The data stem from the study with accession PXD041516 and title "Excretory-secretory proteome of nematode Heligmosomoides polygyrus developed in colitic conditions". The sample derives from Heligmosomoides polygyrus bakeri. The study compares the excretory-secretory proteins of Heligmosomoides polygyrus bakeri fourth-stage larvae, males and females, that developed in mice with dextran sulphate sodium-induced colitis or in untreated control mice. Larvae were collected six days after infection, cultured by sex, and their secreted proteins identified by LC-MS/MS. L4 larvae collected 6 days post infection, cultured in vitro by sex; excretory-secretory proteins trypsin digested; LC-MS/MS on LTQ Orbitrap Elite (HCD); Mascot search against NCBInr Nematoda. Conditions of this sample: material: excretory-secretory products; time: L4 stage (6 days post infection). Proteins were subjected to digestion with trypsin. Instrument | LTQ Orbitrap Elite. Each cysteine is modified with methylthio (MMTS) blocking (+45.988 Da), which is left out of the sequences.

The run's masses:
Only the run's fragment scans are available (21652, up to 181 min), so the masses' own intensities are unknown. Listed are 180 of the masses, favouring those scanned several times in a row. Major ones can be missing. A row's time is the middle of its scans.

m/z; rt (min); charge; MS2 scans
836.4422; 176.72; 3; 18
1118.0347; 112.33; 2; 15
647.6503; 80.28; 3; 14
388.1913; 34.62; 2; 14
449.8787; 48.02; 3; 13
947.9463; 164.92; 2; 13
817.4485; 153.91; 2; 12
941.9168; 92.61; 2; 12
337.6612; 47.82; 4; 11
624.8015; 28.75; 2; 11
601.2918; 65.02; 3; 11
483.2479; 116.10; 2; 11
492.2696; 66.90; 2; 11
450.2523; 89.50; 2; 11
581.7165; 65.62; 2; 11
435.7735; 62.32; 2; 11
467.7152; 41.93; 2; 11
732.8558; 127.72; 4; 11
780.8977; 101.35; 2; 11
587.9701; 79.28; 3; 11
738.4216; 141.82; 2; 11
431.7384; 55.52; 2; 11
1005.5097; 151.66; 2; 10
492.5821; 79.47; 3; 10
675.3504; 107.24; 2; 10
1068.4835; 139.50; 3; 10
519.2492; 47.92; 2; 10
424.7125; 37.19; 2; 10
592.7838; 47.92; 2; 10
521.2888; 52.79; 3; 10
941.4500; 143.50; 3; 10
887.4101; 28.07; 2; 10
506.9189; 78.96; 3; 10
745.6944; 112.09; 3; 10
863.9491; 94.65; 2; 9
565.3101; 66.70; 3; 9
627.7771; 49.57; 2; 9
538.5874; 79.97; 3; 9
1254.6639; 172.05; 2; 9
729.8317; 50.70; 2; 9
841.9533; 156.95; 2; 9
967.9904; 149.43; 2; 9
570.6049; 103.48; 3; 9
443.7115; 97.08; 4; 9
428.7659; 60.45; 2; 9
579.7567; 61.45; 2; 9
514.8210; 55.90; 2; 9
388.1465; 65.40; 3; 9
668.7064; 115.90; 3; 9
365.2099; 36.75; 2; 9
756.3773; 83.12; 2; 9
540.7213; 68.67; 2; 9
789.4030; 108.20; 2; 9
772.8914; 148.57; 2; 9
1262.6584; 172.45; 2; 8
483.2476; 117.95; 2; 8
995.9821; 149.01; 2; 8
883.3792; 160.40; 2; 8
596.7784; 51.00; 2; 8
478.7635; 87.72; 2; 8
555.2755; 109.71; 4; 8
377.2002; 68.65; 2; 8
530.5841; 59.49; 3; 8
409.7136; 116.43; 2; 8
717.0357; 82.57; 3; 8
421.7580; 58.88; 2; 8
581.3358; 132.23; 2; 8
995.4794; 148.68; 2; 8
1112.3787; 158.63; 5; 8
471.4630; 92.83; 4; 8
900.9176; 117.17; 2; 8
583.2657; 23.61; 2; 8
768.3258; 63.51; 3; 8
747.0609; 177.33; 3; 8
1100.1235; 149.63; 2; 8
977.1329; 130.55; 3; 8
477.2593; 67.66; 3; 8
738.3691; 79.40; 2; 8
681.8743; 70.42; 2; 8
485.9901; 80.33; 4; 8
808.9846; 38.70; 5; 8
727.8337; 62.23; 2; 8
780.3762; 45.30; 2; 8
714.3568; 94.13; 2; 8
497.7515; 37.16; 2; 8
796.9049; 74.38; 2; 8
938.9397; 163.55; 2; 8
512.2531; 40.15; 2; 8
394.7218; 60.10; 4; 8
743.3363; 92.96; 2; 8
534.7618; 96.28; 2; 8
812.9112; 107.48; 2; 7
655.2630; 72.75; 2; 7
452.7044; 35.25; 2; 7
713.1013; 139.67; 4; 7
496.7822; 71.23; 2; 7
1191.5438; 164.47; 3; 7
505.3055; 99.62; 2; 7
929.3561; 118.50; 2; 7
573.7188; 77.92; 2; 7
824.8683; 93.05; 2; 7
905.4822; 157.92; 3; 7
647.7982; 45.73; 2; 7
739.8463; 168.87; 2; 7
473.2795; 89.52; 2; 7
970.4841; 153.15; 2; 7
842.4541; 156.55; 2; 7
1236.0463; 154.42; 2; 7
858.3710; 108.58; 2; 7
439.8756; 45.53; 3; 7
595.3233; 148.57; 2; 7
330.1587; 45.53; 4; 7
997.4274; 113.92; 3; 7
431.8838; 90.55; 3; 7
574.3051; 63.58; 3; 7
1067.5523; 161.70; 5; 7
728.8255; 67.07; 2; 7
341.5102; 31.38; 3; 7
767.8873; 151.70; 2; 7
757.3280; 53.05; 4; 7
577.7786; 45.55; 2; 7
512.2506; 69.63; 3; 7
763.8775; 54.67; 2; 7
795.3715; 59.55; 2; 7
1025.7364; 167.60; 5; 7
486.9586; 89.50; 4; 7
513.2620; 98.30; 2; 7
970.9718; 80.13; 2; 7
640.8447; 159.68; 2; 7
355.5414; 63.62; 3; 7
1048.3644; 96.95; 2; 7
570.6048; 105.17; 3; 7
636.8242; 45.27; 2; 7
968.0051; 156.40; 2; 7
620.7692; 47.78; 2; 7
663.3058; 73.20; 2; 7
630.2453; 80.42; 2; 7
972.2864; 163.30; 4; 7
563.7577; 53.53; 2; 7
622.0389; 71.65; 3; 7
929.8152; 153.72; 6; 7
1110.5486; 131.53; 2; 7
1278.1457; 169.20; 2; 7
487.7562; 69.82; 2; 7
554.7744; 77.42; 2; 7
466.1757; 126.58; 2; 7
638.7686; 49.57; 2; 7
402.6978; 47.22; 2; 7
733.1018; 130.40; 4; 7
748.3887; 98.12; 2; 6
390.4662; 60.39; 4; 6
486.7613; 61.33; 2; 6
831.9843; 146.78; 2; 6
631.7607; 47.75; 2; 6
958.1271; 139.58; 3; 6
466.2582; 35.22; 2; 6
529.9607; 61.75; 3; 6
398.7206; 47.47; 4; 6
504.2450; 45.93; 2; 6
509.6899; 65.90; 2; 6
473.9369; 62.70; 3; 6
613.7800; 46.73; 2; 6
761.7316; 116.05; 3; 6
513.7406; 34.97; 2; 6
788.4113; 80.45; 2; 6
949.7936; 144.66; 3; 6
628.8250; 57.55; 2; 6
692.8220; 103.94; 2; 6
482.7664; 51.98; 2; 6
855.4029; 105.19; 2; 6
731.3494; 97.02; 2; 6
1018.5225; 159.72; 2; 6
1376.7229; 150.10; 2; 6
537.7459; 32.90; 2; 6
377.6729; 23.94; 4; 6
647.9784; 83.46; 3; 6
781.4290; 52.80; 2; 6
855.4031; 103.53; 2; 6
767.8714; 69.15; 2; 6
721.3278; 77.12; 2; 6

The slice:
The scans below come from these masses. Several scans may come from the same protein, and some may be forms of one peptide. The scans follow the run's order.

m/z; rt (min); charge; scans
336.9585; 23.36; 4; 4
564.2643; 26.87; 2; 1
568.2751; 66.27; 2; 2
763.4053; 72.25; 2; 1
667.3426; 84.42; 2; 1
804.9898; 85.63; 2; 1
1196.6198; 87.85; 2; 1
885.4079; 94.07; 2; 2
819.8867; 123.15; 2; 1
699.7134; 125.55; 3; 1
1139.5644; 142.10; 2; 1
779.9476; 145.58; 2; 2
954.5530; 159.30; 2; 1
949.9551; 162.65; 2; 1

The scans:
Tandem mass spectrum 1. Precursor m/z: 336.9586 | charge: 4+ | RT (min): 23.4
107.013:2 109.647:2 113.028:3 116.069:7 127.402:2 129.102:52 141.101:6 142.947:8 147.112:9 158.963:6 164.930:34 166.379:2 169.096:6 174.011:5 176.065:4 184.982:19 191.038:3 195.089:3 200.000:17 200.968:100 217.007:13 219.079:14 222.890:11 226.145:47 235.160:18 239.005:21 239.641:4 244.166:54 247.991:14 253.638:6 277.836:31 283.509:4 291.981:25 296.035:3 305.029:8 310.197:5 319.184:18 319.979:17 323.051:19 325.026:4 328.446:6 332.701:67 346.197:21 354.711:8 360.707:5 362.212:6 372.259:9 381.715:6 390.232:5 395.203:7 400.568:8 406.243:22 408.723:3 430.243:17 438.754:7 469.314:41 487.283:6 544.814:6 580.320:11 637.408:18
Proposed sequence: KKEHGKPAPKPK
Assignment confidence: 0.99
Fragment matches: prec-NH3++++ (332.701), y2 (244.166), b2++ (129.102), y4 (469.314), y11+++ (406.243), b6-NH3++ (346.197), y4++ (235.160), y6 (637.408), b8-NH3++ (430.243), b5 (580.320), y1 (147.112), y3 (372.259), b6++ (354.711), b8++ (438.754), int KEH (395.203), int PA (169.096), int PA-CO (141.101), y10++ (544.814), b4-NH3++ (253.638), b9++ (487.283), int HG (195.089)

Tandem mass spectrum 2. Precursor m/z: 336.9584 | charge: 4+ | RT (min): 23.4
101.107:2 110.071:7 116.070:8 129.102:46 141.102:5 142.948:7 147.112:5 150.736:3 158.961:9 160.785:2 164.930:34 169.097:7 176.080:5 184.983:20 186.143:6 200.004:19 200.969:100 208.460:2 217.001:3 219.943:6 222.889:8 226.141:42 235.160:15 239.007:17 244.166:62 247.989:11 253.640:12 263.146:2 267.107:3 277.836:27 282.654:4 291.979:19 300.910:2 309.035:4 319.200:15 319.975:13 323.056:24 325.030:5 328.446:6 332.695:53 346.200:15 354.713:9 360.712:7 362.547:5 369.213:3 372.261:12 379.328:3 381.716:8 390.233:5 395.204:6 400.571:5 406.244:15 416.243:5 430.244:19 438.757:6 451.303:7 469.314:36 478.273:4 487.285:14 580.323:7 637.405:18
The same precursor as scan 1 and at about the same time. Recurring here: scan 1's b9++, y1, y2, y3, y4, y4++, y6 and y11+++.
Proposed sequence: KKEHGKPAPKPK
Assignment confidence: 0.99
Fragment matches: y2 (244.166), b2++ (129.102), y4 (469.314), b8-NH3++ (430.244), y6 (637.405), y4++ (235.160), y11+++ (406.244), b6-NH3++ (346.200), b9++ (487.285), b4-NH3++ (253.640), y3 (372.261), b6++ (354.713), y4-H2O (451.303), imm. H (110.071), b5 (580.323), int PA (169.097), b8++ (438.757), int KEH (395.204), y1 (147.112), int PA-CO (141.102), b9-H2O++ (478.273), b3-NH3 (369.213), int EH (267.107), a1 (101.107)

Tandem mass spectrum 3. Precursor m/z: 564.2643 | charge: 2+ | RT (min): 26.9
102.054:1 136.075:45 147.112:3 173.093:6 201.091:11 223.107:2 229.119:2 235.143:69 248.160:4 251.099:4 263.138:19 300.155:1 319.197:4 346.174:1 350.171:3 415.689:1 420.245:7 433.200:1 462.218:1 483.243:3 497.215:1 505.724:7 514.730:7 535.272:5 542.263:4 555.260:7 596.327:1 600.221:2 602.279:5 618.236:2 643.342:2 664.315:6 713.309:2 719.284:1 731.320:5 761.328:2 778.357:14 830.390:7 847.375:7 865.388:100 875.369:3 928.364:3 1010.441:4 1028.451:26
Proposed sequence: VYSNEDTATK
Assignment confidence: 0.99
Fragment matches: y8 (865.388), a2 (235.143), imm. Y (136.075), y9 (1028.451), b2 (263.138), y7 (778.357), prec-H2O++ (555.260), y4 (420.245), y9++ (514.730), y8-H2O (847.375), y9-H2O++ (505.724), y6 (664.315), int TA (173.093), y5 (535.272), y2 (248.160), y9-H2O (1010.441), y3 (319.197), y1 (147.112), b3 (350.171), y7-NH3 (761.328), imm. E (102.054), y8++ (433.200)

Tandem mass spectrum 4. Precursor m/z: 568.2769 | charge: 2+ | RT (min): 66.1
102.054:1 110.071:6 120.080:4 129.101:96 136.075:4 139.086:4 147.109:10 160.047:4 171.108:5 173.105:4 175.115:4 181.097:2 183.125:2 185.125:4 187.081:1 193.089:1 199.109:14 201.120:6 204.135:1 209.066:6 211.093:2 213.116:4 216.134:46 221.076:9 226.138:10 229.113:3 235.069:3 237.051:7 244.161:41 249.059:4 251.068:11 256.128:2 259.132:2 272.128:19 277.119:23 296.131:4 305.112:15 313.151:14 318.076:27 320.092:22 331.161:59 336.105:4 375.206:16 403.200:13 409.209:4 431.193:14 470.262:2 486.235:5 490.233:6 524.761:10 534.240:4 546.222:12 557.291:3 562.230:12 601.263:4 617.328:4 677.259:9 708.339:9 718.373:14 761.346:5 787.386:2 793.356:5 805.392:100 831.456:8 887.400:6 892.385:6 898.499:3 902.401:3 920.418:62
Proposed sequence: SKDPFADMPK
Assignment confidence: 0.99
Fragment matches: y7 (805.392), y1-H2O (129.101), y8 (920.418), b3 (331.161), b2 (216.134), y3 (375.206), b2-NH3 (199.109), int DPFA (431.193), b3-H2O (313.151), y7++ (403.200), int PFADM (562.230), y9++ (524.761), y6 (708.339), y4 (490.233), b8 (892.385), b7 (761.346), imm. F (120.080), y8-H2O (902.401), y7-H2O (787.386)

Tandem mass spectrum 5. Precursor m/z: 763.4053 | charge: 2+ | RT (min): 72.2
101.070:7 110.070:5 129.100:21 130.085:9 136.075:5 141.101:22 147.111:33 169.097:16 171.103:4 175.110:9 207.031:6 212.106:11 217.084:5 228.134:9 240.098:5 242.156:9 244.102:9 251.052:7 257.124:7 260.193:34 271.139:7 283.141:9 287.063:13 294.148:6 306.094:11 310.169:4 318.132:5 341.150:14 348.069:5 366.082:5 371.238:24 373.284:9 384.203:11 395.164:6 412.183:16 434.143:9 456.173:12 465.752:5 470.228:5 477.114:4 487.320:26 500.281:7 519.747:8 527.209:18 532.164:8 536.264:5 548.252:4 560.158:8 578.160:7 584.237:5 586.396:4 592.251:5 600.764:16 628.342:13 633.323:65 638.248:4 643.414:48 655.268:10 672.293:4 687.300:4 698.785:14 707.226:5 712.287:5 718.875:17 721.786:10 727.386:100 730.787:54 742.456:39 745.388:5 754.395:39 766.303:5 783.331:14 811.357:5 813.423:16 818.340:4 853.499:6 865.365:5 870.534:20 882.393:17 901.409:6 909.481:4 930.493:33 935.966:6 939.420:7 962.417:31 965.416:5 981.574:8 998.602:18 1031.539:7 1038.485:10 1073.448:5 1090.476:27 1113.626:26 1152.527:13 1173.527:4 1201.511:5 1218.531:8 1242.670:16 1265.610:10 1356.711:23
Proposed sequence: APNEDQQVGVNIIK as its M+1 isotope
Assignment confidence: 0.99
Fragment matches: y13++ (727.386), y6 (643.414), prec-NH3++ (754.395), y2 (260.193), y1 (147.111), y10 (1113.626), y4 (487.320), y12 (1356.711), a2 (141.101), y8 (870.534), b5 (527.209), y9 (998.602), y13-NH3++ (718.875), b8 (882.393), y11 (1242.670), b2 (169.097), b4 (412.183), b7 (783.331), b11 (1152.527), int PNED (456.173), b6 (655.268), b12 (1265.610), b10 (1038.485), y1-NH3 (130.085), b3 (283.141), int QV (228.134), y3 (373.284), y9-NH3 (981.574), imm. Q (101.070), int QQ (257.124), int GVN (271.139), b9 (939.420), b8-NH3 (865.365), b7-NH3 (766.303), int PNEDQQ (712.287), b6-NH3 (638.248), y5 (586.396)

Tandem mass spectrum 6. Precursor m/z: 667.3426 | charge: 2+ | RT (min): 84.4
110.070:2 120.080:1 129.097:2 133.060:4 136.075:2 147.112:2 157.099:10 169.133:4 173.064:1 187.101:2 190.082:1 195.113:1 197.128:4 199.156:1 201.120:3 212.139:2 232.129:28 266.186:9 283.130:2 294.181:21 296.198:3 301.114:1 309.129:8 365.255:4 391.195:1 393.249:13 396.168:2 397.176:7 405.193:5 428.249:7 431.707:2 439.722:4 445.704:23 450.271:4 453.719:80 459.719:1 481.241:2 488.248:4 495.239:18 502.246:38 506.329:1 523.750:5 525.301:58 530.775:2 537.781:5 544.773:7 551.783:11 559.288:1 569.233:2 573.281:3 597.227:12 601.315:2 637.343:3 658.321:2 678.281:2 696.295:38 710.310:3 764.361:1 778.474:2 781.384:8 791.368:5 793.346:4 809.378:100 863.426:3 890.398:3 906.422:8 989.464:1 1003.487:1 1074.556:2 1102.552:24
Proposed sequence: GDSHEAVLPPVVGG
Assignment confidence: 0.99
Fragment matches: b8 (809.378), b9++ (453.719), y6 (525.301), b10++ (502.246), b7 (696.295), y3 (232.129), b11 (1102.552), int PPV (294.181), int PPVV (393.249), b6 (597.227), b11++ (551.783), int VG (157.099), b9 (906.422), a8 (781.384), y5 (428.249), b8++ (405.193), b8-H2O (791.368), int PV (197.128), int PPVVG (450.271), int PV-CO (169.133), y2 (133.060), int PVV (296.198), a11 (1074.556), imm. H (110.070), b12++ (601.315), b7-H2O (678.281), a6 (569.233), int PP (195.113), b10 (1003.487)

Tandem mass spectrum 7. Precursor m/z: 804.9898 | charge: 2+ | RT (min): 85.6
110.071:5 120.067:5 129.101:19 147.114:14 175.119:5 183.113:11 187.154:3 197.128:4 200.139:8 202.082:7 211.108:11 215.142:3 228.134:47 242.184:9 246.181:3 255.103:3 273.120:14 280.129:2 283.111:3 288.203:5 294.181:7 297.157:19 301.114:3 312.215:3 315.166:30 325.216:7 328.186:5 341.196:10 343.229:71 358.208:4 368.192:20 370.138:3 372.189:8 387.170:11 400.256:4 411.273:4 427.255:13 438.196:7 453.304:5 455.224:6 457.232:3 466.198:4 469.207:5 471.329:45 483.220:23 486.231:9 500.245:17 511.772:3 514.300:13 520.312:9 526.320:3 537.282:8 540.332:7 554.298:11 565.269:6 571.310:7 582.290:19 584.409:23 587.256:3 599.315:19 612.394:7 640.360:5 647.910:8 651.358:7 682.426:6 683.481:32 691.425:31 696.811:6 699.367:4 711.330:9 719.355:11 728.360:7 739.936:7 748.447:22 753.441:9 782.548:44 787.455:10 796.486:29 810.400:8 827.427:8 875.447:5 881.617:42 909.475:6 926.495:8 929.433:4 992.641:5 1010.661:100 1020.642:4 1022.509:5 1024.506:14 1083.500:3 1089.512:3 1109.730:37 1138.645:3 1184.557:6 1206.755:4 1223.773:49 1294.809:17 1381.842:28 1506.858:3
Proposed sequence: LNSANVEVVVIKPVK
Assignment confidence: 0.99
Fragment matches: y9 (1010.661), y11 (1223.773), b2 (228.134), y4 (471.329), y7 (782.548), y8 (881.617), y10 (1109.730), y6 (683.481), y13++ (691.425), b3 (315.166), y13 (1381.842), y5 (584.409), b5-NH3 (483.220), y14++ (748.447), b4-H2O (368.192), b6 (599.315), b6-NH3 (582.290), b3-H2O (297.157), y1-H2O (129.101), y12 (1294.809), b5 (500.245), y1 (147.114), int NSA (273.120), int VEVV (427.255), b2-NH3 (211.108), b7-NH3 (711.330), int IK (242.184), y12++ (647.910), b8-NH3 (810.400), a2 (200.139), b8 (827.427), int SANV (372.189), b9 (926.495), y14-NH3++ (739.936), y11++ (612.394), b7 (728.360), int NS (202.082), y13-H2O++ (682.426), b9-NH3 (909.475), int VEV (328.186), y11-NH3 (1206.755), int PV (197.128), y2 (246.181), b11 (1138.645)

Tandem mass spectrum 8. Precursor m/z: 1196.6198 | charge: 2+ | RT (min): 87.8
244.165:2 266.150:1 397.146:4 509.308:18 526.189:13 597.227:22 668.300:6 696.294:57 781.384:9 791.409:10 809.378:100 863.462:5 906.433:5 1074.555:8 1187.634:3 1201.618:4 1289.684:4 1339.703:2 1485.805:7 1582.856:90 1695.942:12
Proposed sequence: GDSHEAVLPPVVGGNVGPEAPPAPK as its M+1 isotope
Assignment confidence: 0.90
Fragment matches: b8 (809.378), y17 (1582.856), b7 (696.294), b6 (597.227), y5 (509.308), b5 (526.189), y18 (1695.942), a8 (781.384), y16 (1485.805), a7 (668.300), y9 (863.462), b9 (906.433), y14 (1289.684), b4 (397.146), b12 (1201.618), y2 (244.165), int APP (266.150)

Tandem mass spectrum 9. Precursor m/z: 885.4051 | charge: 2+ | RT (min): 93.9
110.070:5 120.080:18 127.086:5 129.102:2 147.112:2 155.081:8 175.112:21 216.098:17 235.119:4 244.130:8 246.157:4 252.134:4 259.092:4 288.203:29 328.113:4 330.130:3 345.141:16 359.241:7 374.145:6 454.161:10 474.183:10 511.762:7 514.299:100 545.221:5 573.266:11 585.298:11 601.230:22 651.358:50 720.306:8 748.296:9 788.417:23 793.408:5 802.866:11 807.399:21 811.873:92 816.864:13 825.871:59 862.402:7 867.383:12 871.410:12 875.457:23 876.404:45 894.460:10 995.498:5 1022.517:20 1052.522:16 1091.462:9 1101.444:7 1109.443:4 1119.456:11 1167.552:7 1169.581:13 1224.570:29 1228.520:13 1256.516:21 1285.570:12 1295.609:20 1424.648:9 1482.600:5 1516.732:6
Proposed sequence: TNEEAGDGTTCATILAR as its M+1 isotope
Assignment confidence: 0.90
Fragment matches: y12 (1224.570), y13 (1295.609), b2 (216.098), y10 (1052.522), b3 (345.141), b4 (474.183), y8 (894.460), y14 (1424.648), y11 (1167.552), y3 (359.241), y7 (793.408), y9 (995.498), b5 (545.221), b3-NH3 (328.113), y2 (246.157), int EEA (330.130)

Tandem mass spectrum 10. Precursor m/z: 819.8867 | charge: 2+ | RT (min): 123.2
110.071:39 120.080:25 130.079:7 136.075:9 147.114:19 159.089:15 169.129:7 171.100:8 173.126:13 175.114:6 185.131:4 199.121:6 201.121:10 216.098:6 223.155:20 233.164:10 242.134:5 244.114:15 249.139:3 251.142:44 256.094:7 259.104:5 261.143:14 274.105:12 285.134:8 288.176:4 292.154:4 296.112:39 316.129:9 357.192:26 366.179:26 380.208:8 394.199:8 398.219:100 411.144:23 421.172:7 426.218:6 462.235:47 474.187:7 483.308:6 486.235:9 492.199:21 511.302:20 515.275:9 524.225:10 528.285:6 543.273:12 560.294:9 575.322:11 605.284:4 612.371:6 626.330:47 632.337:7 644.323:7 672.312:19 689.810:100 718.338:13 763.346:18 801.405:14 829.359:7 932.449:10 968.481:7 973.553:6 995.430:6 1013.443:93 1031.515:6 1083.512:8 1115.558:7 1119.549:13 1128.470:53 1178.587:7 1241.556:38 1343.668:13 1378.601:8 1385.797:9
Proposed sequence: LFHLDPSGTFIDCK
Assignment confidence: 0.99
Fragment matches: b3 (398.219), y12++ (689.810), y9 (1013.443), y10 (1128.470), b5 (626.330), imm. H (110.071), y2 (296.112), y11 (1241.556), int HLD (366.179), imm. F (120.080), b4 (511.302), y1 (147.114), y13++ (763.346), b12 (1343.668), a2 (233.164), y4 (524.225), int FH (285.134), b3-H2O (380.208), y12 (1378.601), b9 (968.481), b10 (1115.558), y7 (829.359), a4 (483.308), y9-H2O (995.430)

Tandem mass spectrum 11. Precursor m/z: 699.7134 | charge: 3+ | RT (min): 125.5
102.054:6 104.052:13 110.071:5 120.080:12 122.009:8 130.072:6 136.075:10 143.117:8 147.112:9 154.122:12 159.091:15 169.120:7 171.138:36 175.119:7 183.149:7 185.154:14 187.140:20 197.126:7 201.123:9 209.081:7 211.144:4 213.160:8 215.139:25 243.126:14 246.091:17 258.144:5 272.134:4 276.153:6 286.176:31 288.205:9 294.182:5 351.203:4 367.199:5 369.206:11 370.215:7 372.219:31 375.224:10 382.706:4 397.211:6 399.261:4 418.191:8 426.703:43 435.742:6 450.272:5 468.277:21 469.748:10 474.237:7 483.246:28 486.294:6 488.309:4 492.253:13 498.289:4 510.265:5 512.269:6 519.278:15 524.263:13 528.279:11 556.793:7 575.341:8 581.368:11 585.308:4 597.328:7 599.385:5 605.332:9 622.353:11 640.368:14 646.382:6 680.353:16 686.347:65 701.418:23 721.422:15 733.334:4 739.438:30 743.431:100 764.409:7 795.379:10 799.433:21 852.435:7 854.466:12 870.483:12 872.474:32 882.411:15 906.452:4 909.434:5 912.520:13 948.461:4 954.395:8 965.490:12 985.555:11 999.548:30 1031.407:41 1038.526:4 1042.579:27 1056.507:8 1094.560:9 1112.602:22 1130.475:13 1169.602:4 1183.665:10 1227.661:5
Proposed sequence: QPISTIVMNAGLEPASIVEK
Assignment confidence: 0.99
Fragment matches: y7 (743.431), y8 (872.474), y7++ (372.219), b7 (739.438), y10 (1042.579), b7-H2O (721.422), b6 (640.368), imm. M (104.052), b8 (870.483), y8-H2O (854.466), b6-H2O (622.353), y9 (985.555), y3 (375.224), b11-H2O (1094.560), y1 (147.112), y12-H2O++ (605.332), y5 (575.341), int PASIVE (597.328), y6 (646.382), int GLEP (397.211), y2 (276.153), imm. E (102.054), y12 (1227.661), y2-H2O (258.144), y4 (488.309), b10-NH3 (1038.526)

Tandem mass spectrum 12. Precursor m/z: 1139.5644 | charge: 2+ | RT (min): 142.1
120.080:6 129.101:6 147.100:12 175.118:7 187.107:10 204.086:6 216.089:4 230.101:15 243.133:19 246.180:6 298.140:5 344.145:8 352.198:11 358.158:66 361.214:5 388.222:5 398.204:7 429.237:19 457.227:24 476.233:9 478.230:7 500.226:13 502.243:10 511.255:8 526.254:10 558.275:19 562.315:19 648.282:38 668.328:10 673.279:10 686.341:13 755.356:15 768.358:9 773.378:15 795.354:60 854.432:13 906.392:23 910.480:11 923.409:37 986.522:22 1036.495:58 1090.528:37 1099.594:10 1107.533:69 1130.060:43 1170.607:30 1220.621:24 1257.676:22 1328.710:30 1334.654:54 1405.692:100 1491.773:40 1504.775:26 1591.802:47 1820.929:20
Proposed sequence: IEDVTQSVANLALQFGDDDVK as its M+1 isotope
Assignment confidence: 0.99
Fragment matches: y13 (1405.692), y10 (1107.533), b3 (358.158), y7 (795.354), y9 (1036.495), y12 (1334.654), y15 (1591.802), prec-H2O++ (1130.060), y6 (648.282), y8 (923.409), b11 (1170.607), y14 (1504.775), y11 (1220.621), b4 (457.227), y8-NH3 (906.392), y17 (1820.929), b5 (558.275), b2 (243.133), a4 (429.237), b7 (773.378), b7-H2O (755.356), b8-H2O (854.432), b6 (686.341), b6-H2O (668.328), int SV (187.107), y4 (476.233), int EDV (344.145), imm. F (120.080), y2 (246.180), y1-H2O (129.101), y3 (361.214)

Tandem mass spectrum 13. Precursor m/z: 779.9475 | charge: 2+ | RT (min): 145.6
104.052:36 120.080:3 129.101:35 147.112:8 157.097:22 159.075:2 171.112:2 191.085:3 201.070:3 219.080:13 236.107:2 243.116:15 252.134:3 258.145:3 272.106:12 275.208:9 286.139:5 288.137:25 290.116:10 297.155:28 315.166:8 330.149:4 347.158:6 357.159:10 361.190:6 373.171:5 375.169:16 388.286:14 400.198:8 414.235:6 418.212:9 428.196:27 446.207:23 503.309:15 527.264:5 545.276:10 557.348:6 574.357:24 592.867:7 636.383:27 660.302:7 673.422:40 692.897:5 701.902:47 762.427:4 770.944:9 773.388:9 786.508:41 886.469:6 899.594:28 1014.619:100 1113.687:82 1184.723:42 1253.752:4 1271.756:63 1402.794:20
Proposed sequence: GVMSAVDLIVADLKK
Assignment confidence: 0.99
Fragment matches: y9 (1014.619), y10 (1113.687), y12 (1271.756), y13++ (701.902), y11 (1184.723), y7 (786.508), y6 (673.422), imm. M (104.052), a2 (129.101), y8 (899.594), b5-H2O (428.196), y12++ (636.383), b3 (288.137), y5 (574.357), b5 (446.207), b2 (157.097), y13 (1402.794), b4 (375.169), int MS (219.080), int MSA-H2O (272.106), b6 (545.276), b4-H2O (357.159), int MSA (290.116), a5 (418.212), b8 (773.388), y2 (275.208), prec-H2O++ (770.944), y1 (147.112), y11++ (592.867), b7 (660.302), b9 (886.469), y10++ (557.348), b6-H2O (527.264), y13-H2O++ (692.897), int AVD (286.139), int SAVD (373.171), y12-H2O (1253.752), int MS-CO (191.085), int SAV (258.145), int MS-H2O (201.070), int SA (159.075), int AV (171.112)

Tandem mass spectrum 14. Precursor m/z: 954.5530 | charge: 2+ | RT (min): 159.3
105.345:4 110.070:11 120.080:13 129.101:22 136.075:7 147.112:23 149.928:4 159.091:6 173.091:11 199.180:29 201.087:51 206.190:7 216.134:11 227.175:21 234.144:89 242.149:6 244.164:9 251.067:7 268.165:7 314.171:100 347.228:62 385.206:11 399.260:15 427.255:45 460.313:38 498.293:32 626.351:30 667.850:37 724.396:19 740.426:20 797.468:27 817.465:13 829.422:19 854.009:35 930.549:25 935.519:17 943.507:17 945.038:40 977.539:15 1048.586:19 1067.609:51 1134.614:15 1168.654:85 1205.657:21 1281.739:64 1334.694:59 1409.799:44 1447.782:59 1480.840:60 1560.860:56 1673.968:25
Proposed sequence: AELLAQLTHLDEILLSK as its M+1 isotope
Assignment confidence: 0.90
Fragment matches: b3 (314.171), y2 (234.144), y10 (1168.654), y11 (1281.739), y3 (347.228), y13 (1480.840), b12 (1334.694), b13 (1447.782), b14 (1560.860), y9 (1067.609), b2 (201.087), b4 (427.255), y12 (1409.799), prec-H2O++ (945.038), y4 (460.313), b12++ (667.850), y15++ (854.009), b5 (498.293), b6 (626.351), int LL-CO (199.180), y14++ (797.468), y8 (930.549), y1 (147.112), y1-H2O (129.101), b11 (1205.657), int LL (227.175), b13++ (724.396), a4 (399.260), b9 (977.539), y7 (817.465), imm. H (110.070), a2 (173.091), y2-H2O (216.134), int QL (242.149)

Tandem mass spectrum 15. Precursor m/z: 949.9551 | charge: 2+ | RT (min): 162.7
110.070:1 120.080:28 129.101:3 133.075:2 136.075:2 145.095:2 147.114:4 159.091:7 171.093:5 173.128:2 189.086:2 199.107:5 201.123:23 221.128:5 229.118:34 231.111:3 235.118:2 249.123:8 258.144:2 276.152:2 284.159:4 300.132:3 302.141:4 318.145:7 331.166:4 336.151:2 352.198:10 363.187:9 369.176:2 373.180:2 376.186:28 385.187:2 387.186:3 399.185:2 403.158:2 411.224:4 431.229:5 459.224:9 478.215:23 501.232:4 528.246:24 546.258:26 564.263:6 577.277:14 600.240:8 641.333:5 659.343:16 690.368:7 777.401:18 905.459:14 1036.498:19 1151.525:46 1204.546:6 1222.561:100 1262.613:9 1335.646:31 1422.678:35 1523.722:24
Proposed sequence: DLFTSIADMQSLVDSEK
Assignment confidence: 0.99
Fragment matches: y11 (1222.561), y10 (1151.525), y13 (1422.678), b2 (229.118), y12 (1335.646), b3 (376.186), imm. F (120.080), b5-H2O (546.258), y14 (1523.722), a2 (201.123), y4 (478.215), y9 (1036.498), y7 (777.401), b6-H2O (659.343), y8 (905.459), y5 (577.277), y3 (363.187), b4-H2O (459.224), int FT (249.123), y6 (690.368), b5 (564.263), y11-H2O (1204.546), int FT-CO (221.128), y1 (147.114), int FT-H2O (231.111), y1-H2O (129.101), int SIAD (387.186), int TS (189.086), y2 (276.152), y2-H2O (258.144)

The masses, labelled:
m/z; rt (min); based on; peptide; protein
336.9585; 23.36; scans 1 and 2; KKEHGKPAPKPK; eEF-1B gamma (A0A183GLK4)
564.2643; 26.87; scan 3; VYSNEDTATK; eEF-1B gamma (A0A183GLK4)
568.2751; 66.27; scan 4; SKDPFADMPK; eEF-1B gamma (A0A183GLK4)
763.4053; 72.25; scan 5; APNEDQQVGVNIIK as its M+1 isotope; Heat shock protein 60 (A0A183FJW2)
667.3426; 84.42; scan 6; GDSHEAVLPPVVGG; Secreted protein (A0A183FTH2)
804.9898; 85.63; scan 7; LNSANVEVVVIKPVK; Proteasome subunit alpha type (A0A183GNP5)
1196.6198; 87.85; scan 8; GDSHEAVLPPVVGGNVGPEAPPAPK as its M+1 isotope; Secreted protein (A0A183FTH2)
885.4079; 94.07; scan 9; TNEEAGDGTTCATILAR as its M+1 isotope; Heat shock protein 60 (A0A183FJW2)
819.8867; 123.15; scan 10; LFHLDPSGTFIDCK; Proteasome subunit alpha type (A0A183GNP5)
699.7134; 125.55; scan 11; QPISTIVMNAGLEPASIVEK; Heat shock protein 60 (A0A183FJW2)
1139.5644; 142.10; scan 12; IEDVTQSVANLALQFGDDDVK as its M+1 isotope; Proteasome subunit alpha type (A0A183GNP5)
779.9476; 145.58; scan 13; GVMSAVDLIVADLKK; Heat shock protein 60 (A0A183FJW2)
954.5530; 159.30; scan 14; AELLAQLTHLDEILLSK as its M+1 isotope; eEF-1B gamma (A0A183GLK4)
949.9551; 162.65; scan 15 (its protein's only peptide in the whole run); DLFTSIADMQSLVDSEK; procollagen-proline 4-dioxygenase (A0A183FU85) (rests on one peptide)

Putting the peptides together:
- Scans 1, 2, 3, 4 and 14: 4 peptides of eEF-1B gamma (A0A183GLK4). These scans cover residues 74-90, 176-187, 200-209 and 220-229 of its 359 residues.
- Scans 5, 9, 11 and 13: 4 peptides of Heat shock protein 60 (HPBE_LOCUS7351, A0A183FJW2). These scans cover residues 96-112, 134-148, 447-460 and 465-484 of its 568 residues.
- Scans 6 and 8: 2 peptides of Secreted protein (HPBE_LOCUS11368, A0A183FTH2). These scans cover residues 45-69 of its 75 residues.
- Scans 7, 10 and 12: 3 peptides of Proteasome subunit alpha type (HPBE_LOCUS24314, A0A183GNP5). These scans cover residues 109-129, 152-165 and 209-223 of its 248 residues.